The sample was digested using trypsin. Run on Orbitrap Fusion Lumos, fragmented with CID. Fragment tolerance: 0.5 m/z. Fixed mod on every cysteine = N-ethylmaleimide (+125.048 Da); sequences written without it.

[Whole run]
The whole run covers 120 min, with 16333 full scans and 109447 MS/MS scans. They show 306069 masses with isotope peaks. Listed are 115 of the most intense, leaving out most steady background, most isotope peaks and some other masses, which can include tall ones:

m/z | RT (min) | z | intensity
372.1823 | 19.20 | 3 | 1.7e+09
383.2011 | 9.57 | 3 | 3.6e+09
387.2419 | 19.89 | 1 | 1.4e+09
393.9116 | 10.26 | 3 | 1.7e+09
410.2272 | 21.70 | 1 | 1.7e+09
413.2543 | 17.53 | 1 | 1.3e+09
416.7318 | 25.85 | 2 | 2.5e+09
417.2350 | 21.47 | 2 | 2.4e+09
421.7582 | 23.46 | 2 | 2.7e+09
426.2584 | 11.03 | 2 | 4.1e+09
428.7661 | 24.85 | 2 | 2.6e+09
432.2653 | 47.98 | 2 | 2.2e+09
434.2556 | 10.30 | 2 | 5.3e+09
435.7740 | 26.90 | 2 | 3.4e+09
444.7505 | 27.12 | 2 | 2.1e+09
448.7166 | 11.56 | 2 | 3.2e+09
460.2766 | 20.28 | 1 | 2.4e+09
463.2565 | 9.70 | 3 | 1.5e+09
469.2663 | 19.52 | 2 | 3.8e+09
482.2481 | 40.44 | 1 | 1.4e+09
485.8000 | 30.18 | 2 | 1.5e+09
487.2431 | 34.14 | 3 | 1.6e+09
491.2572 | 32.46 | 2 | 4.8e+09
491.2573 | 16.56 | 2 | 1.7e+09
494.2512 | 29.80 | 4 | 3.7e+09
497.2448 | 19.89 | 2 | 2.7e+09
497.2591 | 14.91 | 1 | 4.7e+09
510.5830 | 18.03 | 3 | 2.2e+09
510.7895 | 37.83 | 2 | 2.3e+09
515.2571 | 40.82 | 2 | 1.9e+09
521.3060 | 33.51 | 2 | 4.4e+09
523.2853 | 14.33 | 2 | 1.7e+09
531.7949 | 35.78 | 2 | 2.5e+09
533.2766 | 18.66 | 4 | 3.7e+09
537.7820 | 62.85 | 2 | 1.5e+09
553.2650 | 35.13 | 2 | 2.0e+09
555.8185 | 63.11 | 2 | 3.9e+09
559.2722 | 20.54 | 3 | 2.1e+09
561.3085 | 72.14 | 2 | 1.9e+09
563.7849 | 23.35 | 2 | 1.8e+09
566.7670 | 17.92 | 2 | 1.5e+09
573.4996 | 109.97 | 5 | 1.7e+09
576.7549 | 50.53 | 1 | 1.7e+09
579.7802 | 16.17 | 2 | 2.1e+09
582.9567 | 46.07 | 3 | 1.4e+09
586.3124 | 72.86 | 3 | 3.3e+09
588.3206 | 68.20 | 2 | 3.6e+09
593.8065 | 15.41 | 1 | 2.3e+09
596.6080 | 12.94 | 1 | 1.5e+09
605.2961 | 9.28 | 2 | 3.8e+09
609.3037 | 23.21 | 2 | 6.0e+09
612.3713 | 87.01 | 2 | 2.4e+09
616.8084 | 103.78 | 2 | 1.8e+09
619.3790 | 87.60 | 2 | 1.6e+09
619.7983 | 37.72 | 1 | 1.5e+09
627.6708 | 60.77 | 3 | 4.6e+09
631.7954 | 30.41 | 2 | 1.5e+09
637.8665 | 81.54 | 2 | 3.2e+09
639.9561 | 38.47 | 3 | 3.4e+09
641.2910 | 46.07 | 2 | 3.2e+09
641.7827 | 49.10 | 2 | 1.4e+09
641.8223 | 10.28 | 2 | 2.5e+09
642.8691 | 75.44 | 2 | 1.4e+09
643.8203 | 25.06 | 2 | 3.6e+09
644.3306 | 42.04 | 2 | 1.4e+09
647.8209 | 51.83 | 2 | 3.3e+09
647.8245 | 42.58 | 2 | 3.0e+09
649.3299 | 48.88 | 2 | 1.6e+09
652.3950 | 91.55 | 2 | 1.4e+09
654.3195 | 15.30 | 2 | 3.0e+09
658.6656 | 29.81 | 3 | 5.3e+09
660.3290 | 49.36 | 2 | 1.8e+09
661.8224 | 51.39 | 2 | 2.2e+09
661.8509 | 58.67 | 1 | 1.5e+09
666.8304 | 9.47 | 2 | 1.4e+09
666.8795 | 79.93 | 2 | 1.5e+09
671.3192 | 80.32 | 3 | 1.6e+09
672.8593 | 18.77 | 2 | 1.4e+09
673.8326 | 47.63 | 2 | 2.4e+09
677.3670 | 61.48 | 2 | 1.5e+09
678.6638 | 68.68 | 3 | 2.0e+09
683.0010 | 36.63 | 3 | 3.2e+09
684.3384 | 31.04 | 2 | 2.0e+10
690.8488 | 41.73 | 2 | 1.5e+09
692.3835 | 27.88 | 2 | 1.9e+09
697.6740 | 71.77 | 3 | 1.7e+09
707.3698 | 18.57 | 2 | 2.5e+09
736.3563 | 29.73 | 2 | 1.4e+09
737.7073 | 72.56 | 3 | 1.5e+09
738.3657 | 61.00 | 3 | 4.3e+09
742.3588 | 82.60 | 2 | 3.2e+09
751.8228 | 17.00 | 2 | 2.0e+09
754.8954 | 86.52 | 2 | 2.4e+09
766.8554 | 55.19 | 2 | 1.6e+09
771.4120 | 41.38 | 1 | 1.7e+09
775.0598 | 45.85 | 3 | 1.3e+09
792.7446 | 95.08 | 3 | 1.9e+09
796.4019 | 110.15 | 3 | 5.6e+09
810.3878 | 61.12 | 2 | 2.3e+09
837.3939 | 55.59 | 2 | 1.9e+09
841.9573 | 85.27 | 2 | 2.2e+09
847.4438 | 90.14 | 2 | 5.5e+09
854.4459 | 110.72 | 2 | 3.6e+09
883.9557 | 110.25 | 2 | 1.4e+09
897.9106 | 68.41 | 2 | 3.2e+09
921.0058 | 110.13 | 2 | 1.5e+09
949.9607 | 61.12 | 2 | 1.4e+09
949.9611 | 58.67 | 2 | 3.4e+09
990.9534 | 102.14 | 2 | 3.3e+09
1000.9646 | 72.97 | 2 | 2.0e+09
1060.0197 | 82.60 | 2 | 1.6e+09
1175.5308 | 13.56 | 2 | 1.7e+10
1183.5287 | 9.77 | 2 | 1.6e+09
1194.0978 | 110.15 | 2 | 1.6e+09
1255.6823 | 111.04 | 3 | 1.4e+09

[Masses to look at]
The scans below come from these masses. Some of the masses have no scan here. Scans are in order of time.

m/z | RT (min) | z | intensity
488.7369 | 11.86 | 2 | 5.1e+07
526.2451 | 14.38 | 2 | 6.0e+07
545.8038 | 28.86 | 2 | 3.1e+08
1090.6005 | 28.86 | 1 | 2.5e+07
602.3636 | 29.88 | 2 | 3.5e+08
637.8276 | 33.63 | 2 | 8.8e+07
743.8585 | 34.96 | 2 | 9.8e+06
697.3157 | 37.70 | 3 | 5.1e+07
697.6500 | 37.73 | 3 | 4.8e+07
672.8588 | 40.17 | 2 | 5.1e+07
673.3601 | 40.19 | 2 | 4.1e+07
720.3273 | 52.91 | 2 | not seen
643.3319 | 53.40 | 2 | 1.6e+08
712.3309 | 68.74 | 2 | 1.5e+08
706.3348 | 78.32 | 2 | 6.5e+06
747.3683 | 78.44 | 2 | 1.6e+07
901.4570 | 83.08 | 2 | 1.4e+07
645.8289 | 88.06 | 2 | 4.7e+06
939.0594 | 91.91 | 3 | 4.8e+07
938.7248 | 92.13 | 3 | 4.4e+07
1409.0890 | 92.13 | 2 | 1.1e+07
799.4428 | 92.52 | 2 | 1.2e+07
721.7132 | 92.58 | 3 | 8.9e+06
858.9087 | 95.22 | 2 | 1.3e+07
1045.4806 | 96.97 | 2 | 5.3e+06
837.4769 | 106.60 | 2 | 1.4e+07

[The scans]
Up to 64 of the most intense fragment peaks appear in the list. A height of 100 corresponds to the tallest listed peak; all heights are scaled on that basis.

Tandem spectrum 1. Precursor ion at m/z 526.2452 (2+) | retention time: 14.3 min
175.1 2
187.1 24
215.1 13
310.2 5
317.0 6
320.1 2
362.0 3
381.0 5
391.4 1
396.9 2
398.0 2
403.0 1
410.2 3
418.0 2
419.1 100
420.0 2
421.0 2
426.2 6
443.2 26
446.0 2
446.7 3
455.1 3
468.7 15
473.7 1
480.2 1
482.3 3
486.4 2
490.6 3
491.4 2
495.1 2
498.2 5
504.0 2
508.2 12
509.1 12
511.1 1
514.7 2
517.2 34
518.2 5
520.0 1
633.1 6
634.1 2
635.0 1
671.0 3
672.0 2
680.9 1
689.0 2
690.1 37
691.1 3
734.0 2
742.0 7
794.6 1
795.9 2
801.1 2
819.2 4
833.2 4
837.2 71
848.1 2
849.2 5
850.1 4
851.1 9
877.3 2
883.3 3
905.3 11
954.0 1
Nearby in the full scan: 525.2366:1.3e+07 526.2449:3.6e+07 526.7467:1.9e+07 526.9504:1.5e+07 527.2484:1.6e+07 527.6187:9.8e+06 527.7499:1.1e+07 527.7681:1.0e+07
Proposed sequence: DVFGDHAYK (confidence 99%)
Explained peaks:
m/z 310.2: y2
m/z 381.0: y3
m/z 633.1: y5
m/z 317.0: y5++
m/z 690.1: y6
m/z 837.2: y7
m/z 468.7: y8++
m/z 215.1: b2
m/z 362.0: b3
m/z 419.1: b4
m/z 671.0: b6
m/z 742.0: b7
m/z 905.3: b8
m/z 819.2: y7-H2O
m/z 187.1: a2
m/z 517.2: precursor-H2O++
m/z 420.0: b4 isotope
m/z 634.1: y5 isotope
m/z 691.1: y6 isotope

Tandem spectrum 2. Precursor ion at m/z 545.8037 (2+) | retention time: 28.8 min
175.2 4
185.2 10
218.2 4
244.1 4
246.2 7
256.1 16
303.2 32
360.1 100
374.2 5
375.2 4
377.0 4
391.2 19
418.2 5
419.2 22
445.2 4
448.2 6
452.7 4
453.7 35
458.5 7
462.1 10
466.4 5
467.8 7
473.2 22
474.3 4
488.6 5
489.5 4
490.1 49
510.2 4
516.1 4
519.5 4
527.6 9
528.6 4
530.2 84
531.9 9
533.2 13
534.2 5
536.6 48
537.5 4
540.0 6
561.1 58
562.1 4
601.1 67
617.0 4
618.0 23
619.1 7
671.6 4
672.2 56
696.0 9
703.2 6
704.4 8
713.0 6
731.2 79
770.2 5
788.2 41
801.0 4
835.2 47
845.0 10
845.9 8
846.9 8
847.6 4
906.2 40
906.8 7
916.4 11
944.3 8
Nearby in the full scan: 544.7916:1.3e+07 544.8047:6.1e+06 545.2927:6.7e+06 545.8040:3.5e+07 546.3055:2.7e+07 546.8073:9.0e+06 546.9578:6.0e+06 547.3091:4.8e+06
Proposed sequence: ALAYAAGIGGAR (confidence 99%)
Explained peaks:
m/z 303.2: y3
m/z 360.1: y4
m/z 473.2: y5
m/z 530.2: y6
m/z 601.1: y7
m/z 672.2: y8
m/z 835.2: y9
m/z 418.2: y9++
m/z 906.2: y10
m/z 453.7: y10++
m/z 510.2: y11++
m/z 185.2: b2
m/z 256.1: b3
m/z 419.2: b4
m/z 490.1: b5
m/z 561.1: b6
m/z 618.0: b7
m/z 731.2: b8
m/z 788.2: b9
m/z 916.4: b11
m/z 770.2: b9-H2O
m/z 391.2: a4
m/z 462.1: a5
m/z 533.2: a6
m/z 703.2: a8
m/z 536.6: precursor-H2O++
m/z 474.3: y5 isotope
m/z 562.1: b6 isotope
m/z 619.1: b7 isotope

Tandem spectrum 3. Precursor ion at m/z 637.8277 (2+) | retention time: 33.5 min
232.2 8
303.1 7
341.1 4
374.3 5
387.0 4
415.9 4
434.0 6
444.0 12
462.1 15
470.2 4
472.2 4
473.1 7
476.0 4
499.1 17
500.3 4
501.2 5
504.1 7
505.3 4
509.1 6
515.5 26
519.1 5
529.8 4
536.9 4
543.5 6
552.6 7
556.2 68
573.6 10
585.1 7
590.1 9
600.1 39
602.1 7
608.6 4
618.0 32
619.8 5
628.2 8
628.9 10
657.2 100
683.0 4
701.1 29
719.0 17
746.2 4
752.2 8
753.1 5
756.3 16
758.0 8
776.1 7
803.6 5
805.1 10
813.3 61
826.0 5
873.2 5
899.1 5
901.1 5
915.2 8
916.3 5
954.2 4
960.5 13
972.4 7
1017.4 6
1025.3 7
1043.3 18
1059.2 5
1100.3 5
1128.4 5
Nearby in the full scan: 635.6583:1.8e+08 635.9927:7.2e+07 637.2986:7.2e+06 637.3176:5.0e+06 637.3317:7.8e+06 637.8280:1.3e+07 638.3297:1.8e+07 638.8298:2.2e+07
Proposed sequence: AGEGFGVTGPVAGR (confidence 99%)
Explained peaks:
m/z 232.2: y2
m/z 303.1: y3
m/z 499.1: y5
m/z 556.2: y6
m/z 657.2: y7
m/z 756.3: y8
m/z 813.3: y9
m/z 960.5: y10
m/z 1017.4: y11
m/z 573.6: y12++
m/z 462.1: b5
m/z 519.1: b6
m/z 618.0: b7
m/z 719.0: b8
m/z 776.1: b9
m/z 873.2: b10
m/z 972.4: b11
m/z 1043.3: b12
m/z 1100.3: b13
m/z 1128.4: y12-H2O
m/z 444.0: b5-H2O
m/z 501.2: b6-H2O
m/z 600.1: b7-H2O
m/z 701.1: b8-H2O
m/z 590.1: a7
m/z 628.9: precursor-H2O++

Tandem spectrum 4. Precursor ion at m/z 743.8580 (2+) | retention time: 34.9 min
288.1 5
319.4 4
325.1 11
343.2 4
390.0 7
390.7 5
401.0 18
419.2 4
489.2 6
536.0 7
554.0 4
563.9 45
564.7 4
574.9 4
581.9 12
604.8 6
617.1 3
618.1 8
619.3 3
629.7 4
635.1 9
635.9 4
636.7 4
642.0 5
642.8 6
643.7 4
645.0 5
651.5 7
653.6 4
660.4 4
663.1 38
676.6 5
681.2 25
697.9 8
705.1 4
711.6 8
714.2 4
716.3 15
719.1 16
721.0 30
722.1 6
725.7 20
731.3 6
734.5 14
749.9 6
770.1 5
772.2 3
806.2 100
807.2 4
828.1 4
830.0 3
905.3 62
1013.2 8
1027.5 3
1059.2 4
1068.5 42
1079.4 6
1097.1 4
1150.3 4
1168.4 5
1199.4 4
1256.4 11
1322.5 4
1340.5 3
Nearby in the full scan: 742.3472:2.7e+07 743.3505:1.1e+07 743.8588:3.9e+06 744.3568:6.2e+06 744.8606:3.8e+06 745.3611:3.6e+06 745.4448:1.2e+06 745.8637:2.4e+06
Proposed sequence: ETGMYVSTEVATAK (confidence 99%)
Explained peaks:
m/z 390.0: y4
m/z 489.2: y5
m/z 618.1: y6
m/z 719.1: y7
m/z 806.2: y8
m/z 905.3: y9
m/z 1068.5: y10
m/z 1199.4: y11
m/z 1256.4: y12
m/z 288.1: b3
m/z 581.9: b5
m/z 681.2: b6
m/z 1168.4: b11
m/z 401.0: b4-H2O
m/z 563.9: b5-H2O
m/z 663.1: b6-H2O
m/z 1150.3: b11-H2O
m/z 1322.5: b13-H2O
m/z 554.0: a5
m/z 734.5: precursor-H2O++
m/z 564.7: b5-H2O isotope
m/z 619.3: y6 isotope
m/z 807.2: y8 isotope

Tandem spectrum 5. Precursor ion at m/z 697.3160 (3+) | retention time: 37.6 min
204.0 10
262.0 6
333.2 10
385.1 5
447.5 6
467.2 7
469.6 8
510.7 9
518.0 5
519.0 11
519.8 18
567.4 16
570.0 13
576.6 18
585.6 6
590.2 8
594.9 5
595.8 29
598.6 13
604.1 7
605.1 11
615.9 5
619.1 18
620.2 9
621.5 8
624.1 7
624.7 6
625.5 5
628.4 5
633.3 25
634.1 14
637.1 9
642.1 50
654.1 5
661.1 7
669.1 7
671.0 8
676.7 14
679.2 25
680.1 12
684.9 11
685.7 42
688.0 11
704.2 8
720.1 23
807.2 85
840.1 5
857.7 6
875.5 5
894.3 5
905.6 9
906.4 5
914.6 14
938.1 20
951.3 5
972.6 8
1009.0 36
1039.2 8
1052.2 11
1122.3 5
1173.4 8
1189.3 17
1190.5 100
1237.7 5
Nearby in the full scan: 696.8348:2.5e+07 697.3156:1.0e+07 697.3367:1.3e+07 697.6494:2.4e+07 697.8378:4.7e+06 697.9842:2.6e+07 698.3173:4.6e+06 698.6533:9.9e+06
Proposed sequence: EQHITITAGSNMSDDDIDK (confidence 99%)
Explained peaks:
m/z 262.0: y2
m/z 605.1: y5
m/z 720.1: y6
m/z 807.2: y7
m/z 938.1: y8
m/z 469.6: y8++
m/z 1052.2: y9
m/z 570.0: y10++
m/z 598.6: y11++
m/z 684.9: y13++
m/z 894.3: b8
m/z 447.5: b8++
m/z 951.3: b9
m/z 519.8: b10++
m/z 576.6: b11++
m/z 642.1: b12++
m/z 685.7: b13++
m/z 914.6: b17++
m/z 704.2: b6-H2O
m/z 467.2: b9-H2O++
m/z 510.7: b10-H2O++
m/z 633.3: b12-H2O++
m/z 676.7: b13-H2O++
m/z 905.6: b17-H2O++
m/z 972.6: b18++ or y18-NH3++

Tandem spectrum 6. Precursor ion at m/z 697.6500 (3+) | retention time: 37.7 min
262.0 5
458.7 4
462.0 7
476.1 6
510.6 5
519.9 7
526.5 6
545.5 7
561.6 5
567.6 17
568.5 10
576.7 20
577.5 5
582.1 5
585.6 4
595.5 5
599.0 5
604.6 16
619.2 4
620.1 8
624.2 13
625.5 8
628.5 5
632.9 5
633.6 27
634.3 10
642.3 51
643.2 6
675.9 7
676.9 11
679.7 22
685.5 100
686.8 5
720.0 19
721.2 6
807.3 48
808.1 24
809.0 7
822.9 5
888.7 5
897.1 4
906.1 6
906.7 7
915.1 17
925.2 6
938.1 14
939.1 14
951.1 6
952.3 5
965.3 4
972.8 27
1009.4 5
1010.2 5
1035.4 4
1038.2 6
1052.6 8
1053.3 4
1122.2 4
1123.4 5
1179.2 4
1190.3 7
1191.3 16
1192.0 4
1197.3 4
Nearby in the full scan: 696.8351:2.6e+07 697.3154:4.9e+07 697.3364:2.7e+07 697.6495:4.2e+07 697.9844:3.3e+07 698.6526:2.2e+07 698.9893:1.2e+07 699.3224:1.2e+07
Proposed sequence: EQHITITAGSNMSDDDIDK picked at isotope +1 (confidence 99%)
Explained peaks:
m/z 262.0: y2
m/z 720.0: y6
m/z 807.3: y7
m/z 938.1: y8
m/z 526.5: y9++
m/z 476.1: b9++
m/z 576.7: b11++
m/z 642.3: b12++
m/z 685.5: b13++
m/z 915.1: b17++
m/z 972.8: b18++
m/z 567.6: b11-H2O++
m/z 676.9: b13-H2O++
m/z 808.1: y7 isotope

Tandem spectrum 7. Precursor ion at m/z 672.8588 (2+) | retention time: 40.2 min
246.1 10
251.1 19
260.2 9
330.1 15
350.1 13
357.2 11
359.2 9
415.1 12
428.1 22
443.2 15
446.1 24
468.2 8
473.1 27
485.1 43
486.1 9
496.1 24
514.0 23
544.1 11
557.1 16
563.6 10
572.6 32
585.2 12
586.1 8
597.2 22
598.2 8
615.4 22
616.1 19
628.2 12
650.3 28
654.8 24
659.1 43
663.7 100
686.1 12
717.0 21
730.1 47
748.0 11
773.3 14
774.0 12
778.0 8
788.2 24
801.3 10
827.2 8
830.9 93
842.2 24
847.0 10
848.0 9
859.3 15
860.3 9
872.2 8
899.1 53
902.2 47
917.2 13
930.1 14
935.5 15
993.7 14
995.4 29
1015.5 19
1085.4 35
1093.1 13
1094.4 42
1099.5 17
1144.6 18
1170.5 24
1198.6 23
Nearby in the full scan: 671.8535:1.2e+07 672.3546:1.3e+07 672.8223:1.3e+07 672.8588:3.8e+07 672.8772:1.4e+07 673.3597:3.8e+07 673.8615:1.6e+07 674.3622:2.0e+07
Proposed sequence: TVEIATADANLAR (confidence 99%)
Explained peaks:
m/z 246.1: y2
m/z 359.2: y3
m/z 473.1: y4
m/z 544.1: y5
m/z 659.1: y6
m/z 730.1: y7
m/z 902.2: y9
m/z 1015.5: y10
m/z 572.6: y11++
m/z 443.2: b4
m/z 514.0: b5
m/z 686.1: b7
m/z 801.3: b8
m/z 872.2: b9
m/z 1099.5: b11
m/z 1170.5: b12
m/z 496.1: b5-H2O
m/z 597.2: b6-H2O
m/z 415.1: a4
m/z 330.1: b3 or y6++
m/z 663.7: precursor-H2O++
m/z 598.2: b6-H2O isotope

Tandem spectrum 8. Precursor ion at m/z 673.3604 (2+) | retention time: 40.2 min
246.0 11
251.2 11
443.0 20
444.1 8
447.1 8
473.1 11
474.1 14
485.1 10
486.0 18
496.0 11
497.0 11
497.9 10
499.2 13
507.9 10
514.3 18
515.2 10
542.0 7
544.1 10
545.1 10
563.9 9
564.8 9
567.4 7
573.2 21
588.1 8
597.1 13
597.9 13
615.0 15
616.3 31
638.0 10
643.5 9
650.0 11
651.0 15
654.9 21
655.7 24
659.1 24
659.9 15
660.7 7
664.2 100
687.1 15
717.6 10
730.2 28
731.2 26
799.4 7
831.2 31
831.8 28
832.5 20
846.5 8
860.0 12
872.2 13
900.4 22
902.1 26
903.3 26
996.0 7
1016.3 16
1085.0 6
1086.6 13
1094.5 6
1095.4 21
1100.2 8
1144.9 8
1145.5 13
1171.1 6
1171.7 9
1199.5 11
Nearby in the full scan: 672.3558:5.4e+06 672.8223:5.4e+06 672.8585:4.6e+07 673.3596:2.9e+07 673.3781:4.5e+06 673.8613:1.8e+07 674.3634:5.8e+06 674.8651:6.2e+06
Proposed sequence: TVEIATADANLAR picked at isotope +1 (confidence 98%)
Explained peaks:
m/z 246.0: y2
m/z 473.1: y4
m/z 544.1: y5
m/z 659.1: y6
m/z 730.2: y7
m/z 831.2: y8
m/z 902.1: y9
m/z 443.0: b4
m/z 514.3: b5
m/z 615.0: b6
m/z 872.2: b9
m/z 496.0: b5-H2O
m/z 597.1: b6-H2O
m/z 486.0: a5
m/z 444.1: b4 isotope

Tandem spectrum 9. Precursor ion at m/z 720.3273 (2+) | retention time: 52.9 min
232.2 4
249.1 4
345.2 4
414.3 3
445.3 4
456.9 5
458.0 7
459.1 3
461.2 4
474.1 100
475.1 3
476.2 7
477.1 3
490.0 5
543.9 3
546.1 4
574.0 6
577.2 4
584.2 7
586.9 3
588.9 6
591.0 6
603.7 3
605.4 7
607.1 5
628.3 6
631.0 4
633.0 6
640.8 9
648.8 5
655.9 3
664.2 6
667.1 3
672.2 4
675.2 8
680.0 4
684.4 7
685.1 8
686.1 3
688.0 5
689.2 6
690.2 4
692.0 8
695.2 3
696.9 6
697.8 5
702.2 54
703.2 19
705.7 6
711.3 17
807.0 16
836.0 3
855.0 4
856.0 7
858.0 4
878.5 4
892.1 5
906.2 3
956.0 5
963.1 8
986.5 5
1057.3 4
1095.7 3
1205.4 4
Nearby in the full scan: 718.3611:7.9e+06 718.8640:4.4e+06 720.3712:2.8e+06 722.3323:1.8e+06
Proposed sequence: SM[+15.9949]ELGVSEDMLGR (confidence 98%)
Explained peaks:
m/z 476.2: y4
m/z 591.0: y5
m/z 807.0: y7
m/z 906.2: y8
m/z 963.1: y9
m/z 1205.4: y11
m/z 633.0: b6
m/z 458.0: y4-H2O
m/z 574.0: y5-NH3
m/z 702.2: b7-H2O
m/z 711.3: precursor-H2O++
m/z 703.2: b7-H2O isotope

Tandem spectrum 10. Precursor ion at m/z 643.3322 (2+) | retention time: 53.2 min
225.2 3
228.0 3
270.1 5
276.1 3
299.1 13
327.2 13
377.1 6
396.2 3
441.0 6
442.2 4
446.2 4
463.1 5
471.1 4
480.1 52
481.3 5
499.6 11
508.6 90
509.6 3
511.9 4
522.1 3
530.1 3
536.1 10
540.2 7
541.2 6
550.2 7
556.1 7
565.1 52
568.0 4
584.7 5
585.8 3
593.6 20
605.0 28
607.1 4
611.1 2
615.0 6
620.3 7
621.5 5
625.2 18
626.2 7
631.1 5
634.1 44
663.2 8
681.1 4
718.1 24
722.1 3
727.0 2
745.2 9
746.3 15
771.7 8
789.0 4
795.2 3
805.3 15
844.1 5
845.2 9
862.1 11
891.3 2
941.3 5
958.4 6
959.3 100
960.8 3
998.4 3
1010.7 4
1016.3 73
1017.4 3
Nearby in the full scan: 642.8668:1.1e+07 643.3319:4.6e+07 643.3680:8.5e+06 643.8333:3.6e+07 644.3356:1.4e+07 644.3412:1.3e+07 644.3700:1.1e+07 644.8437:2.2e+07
Proposed sequence: VGIGPGSICTTR (confidence 99%)
Explained peaks:
m/z 276.1: y2
m/z 377.1: y3
m/z 605.0: y4
m/z 718.1: y5
m/z 805.3: y6
m/z 862.1: y7
m/z 959.3: y8
m/z 480.1: y8++
m/z 1016.3: y9
m/z 508.6: y9++
m/z 565.1: y10++
m/z 593.6: y11++
m/z 270.1: b3
m/z 327.2: b4
m/z 681.1: b8
m/z 845.2: y7-NH3
m/z 941.3: y8-H2O
m/z 998.4: y9-H2O
m/z 463.1: b6-H2O
m/z 550.2: b7-H2O
m/z 663.2: b8-H2O
m/z 891.3: b9-H2O
m/z 299.1: a4
m/z 396.2: a5
m/z 634.1: precursor-H2O++
m/z 1017.4: y9 isotope

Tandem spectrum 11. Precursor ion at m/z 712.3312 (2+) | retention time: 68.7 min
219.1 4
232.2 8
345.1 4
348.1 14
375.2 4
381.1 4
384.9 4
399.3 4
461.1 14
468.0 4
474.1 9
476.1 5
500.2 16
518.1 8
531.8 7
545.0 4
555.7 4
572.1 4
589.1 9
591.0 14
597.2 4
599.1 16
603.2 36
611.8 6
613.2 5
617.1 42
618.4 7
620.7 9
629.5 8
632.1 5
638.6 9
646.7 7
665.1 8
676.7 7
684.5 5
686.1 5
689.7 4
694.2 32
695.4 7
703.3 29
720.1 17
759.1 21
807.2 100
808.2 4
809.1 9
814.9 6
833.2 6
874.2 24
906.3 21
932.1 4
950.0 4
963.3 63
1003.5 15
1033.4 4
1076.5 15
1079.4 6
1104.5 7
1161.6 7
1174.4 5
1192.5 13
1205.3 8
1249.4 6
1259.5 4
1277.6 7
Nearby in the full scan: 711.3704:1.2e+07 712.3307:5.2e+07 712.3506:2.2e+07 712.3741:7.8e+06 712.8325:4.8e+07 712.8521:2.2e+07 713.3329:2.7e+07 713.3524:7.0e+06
Relative to scan 9, this peptide measures about 15.99 Da lighter. Recurring here: scan 9's y4, y5, y7, y8, y9 and y11. Moved by the same mass: scan 9's b6 to 617.1.
Proposed sequence: SMELGVSEDMLGR (confidence 99%)
Explained peaks:
m/z 232.2: y2
m/z 345.1: y3
m/z 476.1: y4
m/z 591.0: y5
m/z 720.1: y6
m/z 807.2: y7
m/z 906.3: y8
m/z 963.3: y9
m/z 1076.5: y10
m/z 1205.3: y11
m/z 603.2: y11++
m/z 219.1: b2
m/z 348.1: b3
m/z 461.1: b4
m/z 518.1: b5
m/z 617.1: b6
m/z 833.2: b8
m/z 1079.4: b10
m/z 1192.5: b11
m/z 1249.4: b12
m/z 500.2: b5-H2O
m/z 599.1: b6-H2O
m/z 686.1: b7-H2O
m/z 1174.4: b11-H2O
m/z 703.3: precursor-H2O++
m/z 808.2: y7 isotope

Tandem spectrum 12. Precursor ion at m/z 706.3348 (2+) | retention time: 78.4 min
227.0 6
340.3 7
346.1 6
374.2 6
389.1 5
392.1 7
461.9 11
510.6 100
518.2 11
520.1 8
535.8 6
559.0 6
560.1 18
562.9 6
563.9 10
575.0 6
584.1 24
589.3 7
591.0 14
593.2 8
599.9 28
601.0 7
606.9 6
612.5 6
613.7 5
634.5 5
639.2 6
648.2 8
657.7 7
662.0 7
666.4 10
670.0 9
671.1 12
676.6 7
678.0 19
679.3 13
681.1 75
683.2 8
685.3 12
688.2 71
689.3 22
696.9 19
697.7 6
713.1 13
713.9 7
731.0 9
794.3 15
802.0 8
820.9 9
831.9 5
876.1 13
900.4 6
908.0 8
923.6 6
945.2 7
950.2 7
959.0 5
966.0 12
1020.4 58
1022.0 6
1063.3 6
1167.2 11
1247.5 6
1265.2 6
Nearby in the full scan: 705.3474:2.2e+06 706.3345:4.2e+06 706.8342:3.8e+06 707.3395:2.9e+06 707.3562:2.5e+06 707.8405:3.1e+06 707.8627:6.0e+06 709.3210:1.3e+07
Proposed sequence: EDFPEIYEEIK (confidence 99%)
Explained peaks:
m/z 389.1: y3
m/z 518.2: y4
m/z 681.1: y5
m/z 794.3: y6
m/z 461.9: y7++
m/z 1020.4: y8
m/z 510.6: y8++
m/z 1167.2: y9
m/z 584.1: y9++
m/z 392.1: b3
m/z 731.0: b6
m/z 227.0: b2-H2O
m/z 599.9: b5-H2O
m/z 713.1: b6-H2O
m/z 876.1: b7-H2O
m/z 1247.5: b10-H2O
m/z 601.0: b5-H2O isotope
m/z 713.9: b6-H2O isotope

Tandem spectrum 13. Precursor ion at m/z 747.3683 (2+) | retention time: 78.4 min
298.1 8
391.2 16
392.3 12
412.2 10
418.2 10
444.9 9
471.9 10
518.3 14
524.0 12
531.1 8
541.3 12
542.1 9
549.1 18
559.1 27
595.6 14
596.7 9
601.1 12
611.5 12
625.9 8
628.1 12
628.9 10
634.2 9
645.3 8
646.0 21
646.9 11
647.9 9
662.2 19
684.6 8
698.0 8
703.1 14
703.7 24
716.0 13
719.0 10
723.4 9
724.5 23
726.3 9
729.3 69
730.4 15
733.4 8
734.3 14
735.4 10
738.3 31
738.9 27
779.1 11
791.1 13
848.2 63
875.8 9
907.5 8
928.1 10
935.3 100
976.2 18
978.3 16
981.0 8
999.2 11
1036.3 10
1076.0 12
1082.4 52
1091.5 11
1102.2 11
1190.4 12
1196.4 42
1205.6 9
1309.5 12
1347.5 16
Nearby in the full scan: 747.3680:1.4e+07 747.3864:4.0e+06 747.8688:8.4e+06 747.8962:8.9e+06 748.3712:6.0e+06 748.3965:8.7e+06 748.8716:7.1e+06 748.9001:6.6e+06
Proposed sequence: SPLNFSGELMEAAK (confidence 99%)
Explained peaks:
m/z 418.2: y4
m/z 549.1: y5
m/z 662.2: y6
m/z 791.1: y7
m/z 848.2: y8
m/z 935.3: y9
m/z 1082.4: y10
m/z 1196.4: y11
m/z 1309.5: y12
m/z 703.7: y13++
m/z 298.1: b3
m/z 412.2: b4
m/z 559.1: b5
m/z 646.0: b6
m/z 703.1: b7
m/z 1205.6: b11
m/z 1347.5: b13
m/z 645.3: y6-NH3
m/z 628.1: b6-H2O
m/z 531.1: a5 or y5-H2O
m/z 738.3: precursor-H2O++
m/z 646.9: b6 isotope

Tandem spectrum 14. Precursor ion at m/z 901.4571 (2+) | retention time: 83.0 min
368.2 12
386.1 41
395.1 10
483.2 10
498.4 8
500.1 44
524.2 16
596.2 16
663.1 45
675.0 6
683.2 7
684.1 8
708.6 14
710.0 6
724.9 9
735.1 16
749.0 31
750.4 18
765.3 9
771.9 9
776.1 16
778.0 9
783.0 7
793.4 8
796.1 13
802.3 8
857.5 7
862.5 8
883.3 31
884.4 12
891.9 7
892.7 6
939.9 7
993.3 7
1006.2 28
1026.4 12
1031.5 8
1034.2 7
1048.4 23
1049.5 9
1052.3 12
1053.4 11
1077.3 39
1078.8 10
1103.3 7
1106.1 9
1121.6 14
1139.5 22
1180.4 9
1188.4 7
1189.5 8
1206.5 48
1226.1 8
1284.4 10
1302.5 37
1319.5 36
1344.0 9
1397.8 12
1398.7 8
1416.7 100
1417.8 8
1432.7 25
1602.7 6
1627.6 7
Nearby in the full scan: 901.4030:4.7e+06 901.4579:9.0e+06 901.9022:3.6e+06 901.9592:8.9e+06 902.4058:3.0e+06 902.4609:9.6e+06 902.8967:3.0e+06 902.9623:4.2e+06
Proposed sequence: AQGLLLEADDIYNPNR (confidence 99%)
Explained peaks:
m/z 386.1: y3
m/z 500.1: y4
m/z 663.1: y5
m/z 776.1: y6
m/z 1006.2: y8
m/z 1077.3: y9
m/z 1206.5: y10
m/z 1319.5: y11
m/z 1432.7: y12
m/z 1602.7: y14
m/z 802.3: y14++
m/z 483.2: b5
m/z 596.2: b6
m/z 1026.4: b10
m/z 1139.5: b11
m/z 1302.5: b12
m/z 1416.7: b13
m/z 1627.6: b15
m/z 368.2: y3-H2O
m/z 1188.4: y10-H2O
m/z 1121.6: b11-H2O
m/z 1284.4: b12-H2O
m/z 1417.8: b13 isotope

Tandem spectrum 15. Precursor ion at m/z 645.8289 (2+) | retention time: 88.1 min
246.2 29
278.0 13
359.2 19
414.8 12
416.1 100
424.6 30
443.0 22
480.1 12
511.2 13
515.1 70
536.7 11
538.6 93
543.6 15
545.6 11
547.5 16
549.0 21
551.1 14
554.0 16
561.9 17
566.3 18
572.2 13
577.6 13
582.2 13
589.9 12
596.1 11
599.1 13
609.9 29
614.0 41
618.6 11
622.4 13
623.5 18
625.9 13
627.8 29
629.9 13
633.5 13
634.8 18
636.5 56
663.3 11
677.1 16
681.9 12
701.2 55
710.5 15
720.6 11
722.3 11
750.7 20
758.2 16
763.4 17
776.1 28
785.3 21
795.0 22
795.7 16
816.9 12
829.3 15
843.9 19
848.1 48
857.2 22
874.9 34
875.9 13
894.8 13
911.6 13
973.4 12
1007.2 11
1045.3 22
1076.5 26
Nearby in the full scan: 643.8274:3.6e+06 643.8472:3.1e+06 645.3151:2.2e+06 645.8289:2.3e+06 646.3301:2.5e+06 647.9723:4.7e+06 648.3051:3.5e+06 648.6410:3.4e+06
Proposed sequence: VDCFSVVGIAR (confidence 99%)
Explained peaks:
m/z 359.2: y3
m/z 416.1: y4
m/z 515.1: y5
m/z 614.0: y6
m/z 701.2: y7
m/z 848.1: y8
m/z 1076.5: y9
m/z 538.6: y9++
m/z 443.0: b3
m/z 589.9: b4
m/z 677.1: b5
m/z 776.1: b6
m/z 1045.3: b9
m/z 758.2: b6-H2O
m/z 857.2: b7-H2O
m/z 636.5: precursor-H2O++

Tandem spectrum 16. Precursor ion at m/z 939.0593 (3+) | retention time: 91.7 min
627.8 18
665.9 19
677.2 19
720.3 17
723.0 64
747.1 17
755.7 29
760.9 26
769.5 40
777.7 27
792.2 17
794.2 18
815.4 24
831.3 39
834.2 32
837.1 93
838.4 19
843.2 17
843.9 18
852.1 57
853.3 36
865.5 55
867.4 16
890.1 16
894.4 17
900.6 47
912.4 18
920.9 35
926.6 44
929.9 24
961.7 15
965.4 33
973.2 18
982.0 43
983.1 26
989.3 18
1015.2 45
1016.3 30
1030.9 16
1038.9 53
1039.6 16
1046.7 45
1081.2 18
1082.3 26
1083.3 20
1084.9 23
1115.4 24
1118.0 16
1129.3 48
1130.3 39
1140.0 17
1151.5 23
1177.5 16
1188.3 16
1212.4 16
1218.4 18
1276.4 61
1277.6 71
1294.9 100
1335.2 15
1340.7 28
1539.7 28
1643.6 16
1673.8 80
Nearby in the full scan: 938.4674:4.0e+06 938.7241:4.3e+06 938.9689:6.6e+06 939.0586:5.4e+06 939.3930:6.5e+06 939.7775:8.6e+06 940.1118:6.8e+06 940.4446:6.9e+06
Proposed sequence: LIGDDEHGWDDEGVFNYEGGCYAK picked at isotope +1 (confidence 90%)
Explained peaks:
m/z 665.9: y5
m/z 723.0: y6
m/z 852.1: y7
m/z 1015.2: y8
m/z 1129.3: y9
m/z 1276.4: y10
m/z 989.3: y16++
m/z 1294.9: y22++
m/z 837.1: b8
m/z 720.3: b13++
m/z 769.5: b14++
m/z 843.2: b15++
m/z 900.6: b16++
m/z 982.0: b17++
m/z 1046.7: b18++
m/z 760.9: b14-H2O++
m/z 834.2: b15-H2O++ or y7-H2O
m/z 853.3: y7 isotope
m/z 1016.3: y8 isotope
m/z 1130.3: y9 isotope

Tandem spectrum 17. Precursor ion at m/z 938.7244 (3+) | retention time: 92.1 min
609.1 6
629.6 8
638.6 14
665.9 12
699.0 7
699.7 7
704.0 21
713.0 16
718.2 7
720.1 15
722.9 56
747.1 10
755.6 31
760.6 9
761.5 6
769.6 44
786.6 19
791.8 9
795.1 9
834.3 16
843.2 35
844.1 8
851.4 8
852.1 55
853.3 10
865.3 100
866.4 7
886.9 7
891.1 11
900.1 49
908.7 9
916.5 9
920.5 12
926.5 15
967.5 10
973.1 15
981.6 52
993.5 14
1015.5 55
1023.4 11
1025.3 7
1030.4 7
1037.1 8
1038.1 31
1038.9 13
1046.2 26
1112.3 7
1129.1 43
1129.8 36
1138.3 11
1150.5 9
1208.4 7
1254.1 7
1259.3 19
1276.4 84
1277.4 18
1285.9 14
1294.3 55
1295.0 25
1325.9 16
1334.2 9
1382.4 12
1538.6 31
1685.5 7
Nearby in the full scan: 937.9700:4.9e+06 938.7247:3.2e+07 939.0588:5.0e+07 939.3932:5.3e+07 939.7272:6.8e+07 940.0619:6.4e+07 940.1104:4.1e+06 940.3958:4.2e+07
Proposed sequence: LIGDDEHGWDDEGVFNYEGGCYAK (confidence 99%)
Explained peaks:
m/z 609.1: y4
m/z 722.9: y6
m/z 852.1: y7
m/z 1015.5: y8
m/z 1129.1: y9
m/z 1276.4: y10
m/z 638.6: y10++
m/z 1294.3: y22++
m/z 1023.4: b9
m/z 1138.3: b10
m/z 1382.4: b12
m/z 720.1: b13++
m/z 1538.6: b14
m/z 769.6: b14++
m/z 1685.5: b15
m/z 843.2: b15++
m/z 900.1: b16++
m/z 981.6: b17++
m/z 1046.2: b18++
m/z 1334.2: b23++
m/z 1112.3: y9-NH3
m/z 1259.3: y10-NH3
m/z 760.6: b14-H2O++
m/z 834.3: y7-H2O or b15-H2O++
m/z 1325.9: b23-NH3++ or b23-H2O++
m/z 853.3: y7 isotope
m/z 1277.4: y10 isotope

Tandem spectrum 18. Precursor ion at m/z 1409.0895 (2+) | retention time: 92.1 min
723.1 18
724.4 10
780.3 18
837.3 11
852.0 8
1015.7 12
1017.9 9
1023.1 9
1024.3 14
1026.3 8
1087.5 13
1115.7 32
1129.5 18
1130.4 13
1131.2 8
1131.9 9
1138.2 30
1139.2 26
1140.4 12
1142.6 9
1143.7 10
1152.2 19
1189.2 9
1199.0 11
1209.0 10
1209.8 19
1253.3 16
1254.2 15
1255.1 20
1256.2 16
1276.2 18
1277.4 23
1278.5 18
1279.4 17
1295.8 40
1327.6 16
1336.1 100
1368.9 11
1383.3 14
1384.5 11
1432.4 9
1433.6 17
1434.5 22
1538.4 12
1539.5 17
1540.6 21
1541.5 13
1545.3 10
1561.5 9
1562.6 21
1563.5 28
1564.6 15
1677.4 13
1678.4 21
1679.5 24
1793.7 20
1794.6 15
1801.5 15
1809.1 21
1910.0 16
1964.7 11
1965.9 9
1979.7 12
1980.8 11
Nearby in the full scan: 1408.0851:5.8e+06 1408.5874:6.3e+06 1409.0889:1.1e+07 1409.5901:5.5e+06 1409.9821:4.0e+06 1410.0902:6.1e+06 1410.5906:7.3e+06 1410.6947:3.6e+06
Proposed sequence: LIGDDEHGWDDEGVFNYEGGCYAK picked at isotope +3 (confidence 95%); alternatively LIGDDEHGWDDEGVFN[+0.9840]YEGGCYAK picked at isotope +2 (confidence 5%)
The extra dalton could be deamidation or an isotope peak.
Explained peaks under the best match:
m/z 723.1: y6
m/z 852.0: y7
m/z 1129.5: y9
m/z 1276.2: y10
m/z 1432.4: y12
m/z 1561.5: y13
m/z 1017.9: y17++
m/z 780.3: b7
m/z 837.3: b8
m/z 1023.1: b9
m/z 1138.2: b10
m/z 1253.3: b11
m/z 1538.4: b14
m/z 1130.4: y9 isotope
m/z 1139.2: b10 isotope
m/z 1254.2: b11 isotope

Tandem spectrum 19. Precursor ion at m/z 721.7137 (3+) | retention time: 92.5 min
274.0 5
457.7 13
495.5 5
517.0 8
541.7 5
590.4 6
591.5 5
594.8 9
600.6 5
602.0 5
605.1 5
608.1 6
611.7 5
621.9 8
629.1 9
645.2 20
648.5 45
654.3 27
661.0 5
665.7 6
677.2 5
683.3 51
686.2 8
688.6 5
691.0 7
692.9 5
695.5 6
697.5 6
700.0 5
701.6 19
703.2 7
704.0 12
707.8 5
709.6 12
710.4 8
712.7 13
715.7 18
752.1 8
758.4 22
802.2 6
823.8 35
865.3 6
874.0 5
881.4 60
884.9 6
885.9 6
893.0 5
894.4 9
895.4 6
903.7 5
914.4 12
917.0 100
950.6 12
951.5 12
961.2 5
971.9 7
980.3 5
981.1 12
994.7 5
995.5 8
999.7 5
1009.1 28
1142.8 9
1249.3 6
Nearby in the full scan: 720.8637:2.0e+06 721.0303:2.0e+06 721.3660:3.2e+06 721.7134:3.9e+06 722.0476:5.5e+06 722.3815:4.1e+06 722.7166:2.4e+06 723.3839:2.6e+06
Proposed sequence: DSQADMLITHHPLIFSPLK (confidence 99%)
Explained peaks:
m/z 914.4: y8
m/z 457.7: y8++
m/z 594.8: y10++
m/z 645.2: y11++
m/z 701.6: y12++
m/z 758.4: y13++
m/z 823.8: y14++
m/z 881.4: y15++
m/z 917.0: y16++
m/z 981.1: y17++
m/z 654.3: y17+++
m/z 683.3: y18+++
m/z 517.0: b5
m/z 1249.3: b11
m/z 903.7: b16++
m/z 1009.1: b18++
m/z 686.2: y6-H2O
m/z 715.7: precursor-H2O+++

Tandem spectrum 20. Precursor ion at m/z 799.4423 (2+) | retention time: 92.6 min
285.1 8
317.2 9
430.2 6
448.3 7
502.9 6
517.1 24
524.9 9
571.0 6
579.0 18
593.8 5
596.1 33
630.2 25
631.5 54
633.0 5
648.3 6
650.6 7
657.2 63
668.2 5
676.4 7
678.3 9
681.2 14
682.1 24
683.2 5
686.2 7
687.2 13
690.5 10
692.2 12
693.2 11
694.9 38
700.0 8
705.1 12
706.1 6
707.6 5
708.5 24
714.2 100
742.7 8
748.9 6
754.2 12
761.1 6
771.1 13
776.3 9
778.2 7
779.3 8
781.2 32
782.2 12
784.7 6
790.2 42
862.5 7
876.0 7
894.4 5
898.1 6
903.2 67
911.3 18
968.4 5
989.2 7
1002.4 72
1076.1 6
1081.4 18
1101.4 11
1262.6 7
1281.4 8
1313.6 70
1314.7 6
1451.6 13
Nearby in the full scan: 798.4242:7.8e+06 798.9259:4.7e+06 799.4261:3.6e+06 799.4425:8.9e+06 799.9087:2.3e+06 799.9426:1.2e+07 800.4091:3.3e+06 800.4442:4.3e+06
Proposed sequence: GINPDVVTDGISIAVK (confidence 99%)
Explained peaks:
m/z 317.2: y3
m/z 430.2: y4
m/z 517.1: y5
m/z 630.2: y6
m/z 687.2: y7
m/z 903.2: y9
m/z 1002.4: y10
m/z 1101.4: y11
m/z 1313.6: y13
m/z 657.2: y13++
m/z 714.2: y14++
m/z 771.1: y15++
m/z 285.1: b3
m/z 596.1: b6
m/z 694.9: b7
m/z 911.3: b9
m/z 968.4: b10
m/z 1081.4: b11
m/z 1281.4: b13
m/z 1451.6: b15
m/z 648.3: y13-H2O++
m/z 579.0: b6-NH3
m/z 678.3: b7-NH3
m/z 778.2: b8-H2O
m/z 779.3: b8-NH3
m/z 894.4: b9-NH3
m/z 790.2: precursor-H2O++
m/z 1314.7: y13 isotope

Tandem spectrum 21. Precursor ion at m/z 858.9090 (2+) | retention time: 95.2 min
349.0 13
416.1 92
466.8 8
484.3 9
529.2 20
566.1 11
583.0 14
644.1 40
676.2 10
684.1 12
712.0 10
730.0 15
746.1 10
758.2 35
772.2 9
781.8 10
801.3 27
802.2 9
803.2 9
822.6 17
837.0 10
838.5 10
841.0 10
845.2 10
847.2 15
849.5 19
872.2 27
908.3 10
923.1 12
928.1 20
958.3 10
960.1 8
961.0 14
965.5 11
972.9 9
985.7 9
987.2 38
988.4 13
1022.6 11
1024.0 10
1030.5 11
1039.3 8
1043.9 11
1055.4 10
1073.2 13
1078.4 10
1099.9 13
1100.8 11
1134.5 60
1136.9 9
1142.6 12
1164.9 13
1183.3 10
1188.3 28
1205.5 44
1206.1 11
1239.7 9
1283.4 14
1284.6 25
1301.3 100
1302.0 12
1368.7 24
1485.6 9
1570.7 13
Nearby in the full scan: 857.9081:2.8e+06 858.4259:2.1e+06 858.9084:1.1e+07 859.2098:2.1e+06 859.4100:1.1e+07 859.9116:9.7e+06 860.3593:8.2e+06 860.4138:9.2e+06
Proposed sequence: SNFYAFDDIDLPATK (confidence 99%)
Explained peaks:
m/z 416.1: y4
m/z 529.2: y5
m/z 644.1: y6
m/z 872.2: y8
m/z 987.2: y9
m/z 1134.5: y10
m/z 1205.5: y11
m/z 1368.7: y12
m/z 758.2: y13++
m/z 349.0: b3
m/z 583.0: b5
m/z 730.0: b6
m/z 845.2: b7
m/z 960.1: b8
m/z 1073.2: b9
m/z 1188.3: b10
m/z 1301.3: b11
m/z 1570.7: b14
m/z 566.1: b5-NH3
m/z 712.0: b6-H2O
m/z 1055.4: b9-H2O
m/z 1283.4: b11-H2O
m/z 988.4: y9 isotope

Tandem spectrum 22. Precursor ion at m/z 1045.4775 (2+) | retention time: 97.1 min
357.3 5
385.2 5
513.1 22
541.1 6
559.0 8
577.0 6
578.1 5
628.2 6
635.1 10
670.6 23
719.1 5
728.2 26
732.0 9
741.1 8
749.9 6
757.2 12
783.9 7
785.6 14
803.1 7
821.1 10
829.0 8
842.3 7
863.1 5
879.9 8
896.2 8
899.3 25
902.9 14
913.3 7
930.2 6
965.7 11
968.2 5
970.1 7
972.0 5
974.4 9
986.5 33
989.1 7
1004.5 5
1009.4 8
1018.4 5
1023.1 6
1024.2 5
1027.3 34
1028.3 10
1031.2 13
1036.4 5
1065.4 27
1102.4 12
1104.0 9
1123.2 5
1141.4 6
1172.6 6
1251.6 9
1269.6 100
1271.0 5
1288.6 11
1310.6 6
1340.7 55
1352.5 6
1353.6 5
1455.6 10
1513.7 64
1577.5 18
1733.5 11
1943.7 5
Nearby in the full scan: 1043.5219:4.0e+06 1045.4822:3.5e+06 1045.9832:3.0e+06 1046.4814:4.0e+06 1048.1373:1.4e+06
Proposed sequence: GCFSDDAPWSGTLDRPLK (confidence 90%)
Explained peaks:
m/z 357.3: y3
m/z 513.1: y4
m/z 628.2: y5
m/z 741.1: y6
m/z 842.3: y7
m/z 899.3: y8
m/z 986.5: y9
m/z 1172.6: y10
m/z 1269.6: y11
m/z 1340.7: y12
m/z 670.6: y12++
m/z 1455.6: y13
m/z 728.2: y13++
m/z 785.6: y14++
m/z 902.9: y16++
m/z 635.1: b5
m/z 749.9: b6
m/z 821.1: b7
m/z 1104.0: b9
m/z 1577.5: b14
m/z 1733.5: b15
m/z 1943.7: b17
m/z 1251.6: y11-H2O
m/z 732.0: b6-H2O
m/z 803.1: b7-H2O
m/z 1036.4: precursor-H2O++

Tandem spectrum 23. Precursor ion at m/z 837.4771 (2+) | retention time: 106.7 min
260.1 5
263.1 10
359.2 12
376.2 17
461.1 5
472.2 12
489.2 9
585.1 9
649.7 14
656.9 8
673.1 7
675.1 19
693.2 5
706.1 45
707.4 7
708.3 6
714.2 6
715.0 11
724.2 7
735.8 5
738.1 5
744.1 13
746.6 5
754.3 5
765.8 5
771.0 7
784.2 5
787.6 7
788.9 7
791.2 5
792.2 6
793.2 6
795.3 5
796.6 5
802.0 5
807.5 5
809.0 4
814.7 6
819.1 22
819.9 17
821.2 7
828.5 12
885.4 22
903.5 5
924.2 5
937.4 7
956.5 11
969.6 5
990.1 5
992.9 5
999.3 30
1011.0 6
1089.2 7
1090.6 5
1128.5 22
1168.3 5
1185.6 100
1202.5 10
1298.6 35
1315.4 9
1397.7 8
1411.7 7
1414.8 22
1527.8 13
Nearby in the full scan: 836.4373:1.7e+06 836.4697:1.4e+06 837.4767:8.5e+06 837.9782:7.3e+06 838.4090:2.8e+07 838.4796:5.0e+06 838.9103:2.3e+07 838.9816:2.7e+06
Proposed sequence: VYLLGENGNELLVLK (confidence 99%)
Explained peaks:
m/z 260.1: y2
m/z 359.2: y3
m/z 472.2: y4
m/z 585.1: y5
m/z 885.4: y8
m/z 999.3: y9
m/z 1128.5: y10
m/z 1185.6: y11
m/z 1298.6: y12
m/z 649.7: y12++
m/z 1411.7: y13
m/z 706.1: y13++
m/z 263.1: b2
m/z 376.2: b3
m/z 489.2: b4
m/z 675.1: b6
m/z 1089.2: b10
m/z 1202.5: b11
m/z 1315.4: b12
m/z 1414.8: b13
m/z 1527.8: b14
m/z 1397.7: b13-NH3
m/z 461.1: a4

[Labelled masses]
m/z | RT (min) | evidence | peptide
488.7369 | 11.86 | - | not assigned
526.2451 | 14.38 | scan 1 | DVFGDHAYK
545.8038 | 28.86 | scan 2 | ALAYAAGIGGAR
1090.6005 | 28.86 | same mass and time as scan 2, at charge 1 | ALAYAAGIGGAR
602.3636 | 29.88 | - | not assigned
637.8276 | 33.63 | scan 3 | AGEGFGVTGPVAGR
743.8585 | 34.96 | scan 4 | ETGMYVSTEVATAK
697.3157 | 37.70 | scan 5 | EQHITITAGSNMSDDDIDK
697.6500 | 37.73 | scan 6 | EQHITITAGSNMSDDDIDK picked at isotope +1
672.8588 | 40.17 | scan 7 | TVEIATADANLAR
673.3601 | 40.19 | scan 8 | TVEIATADANLAR picked at isotope +1
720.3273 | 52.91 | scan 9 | SM[+15.9949]ELGVSEDMLGR
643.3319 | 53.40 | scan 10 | VGIGPGSICTTR
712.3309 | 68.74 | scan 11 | SMELGVSEDMLGR
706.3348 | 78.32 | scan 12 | EDFPEIYEEIK
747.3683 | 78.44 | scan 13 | SPLNFSGELMEAAK
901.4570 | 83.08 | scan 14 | AQGLLLEADDIYNPNR
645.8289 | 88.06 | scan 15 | VDCFSVVGIAR
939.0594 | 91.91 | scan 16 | LIGDDEHGWDDEGVFNYEGGCYAK picked at isotope +1
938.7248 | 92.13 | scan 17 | LIGDDEHGWDDEGVFNYEGGCYAK
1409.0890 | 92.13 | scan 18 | LIGDDEHGWDDEGVFNYEGGCYAK picked at isotope +3
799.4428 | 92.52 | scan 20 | GINPDVVTDGISIAVK
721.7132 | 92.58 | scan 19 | DSQADMLITHHPLIFSPLK
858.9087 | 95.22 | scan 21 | SNFYAFDDIDLPATK
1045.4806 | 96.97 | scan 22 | GCFSDDAPWSGTLDRPLK
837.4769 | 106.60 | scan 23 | VYLLGENGNELLVLK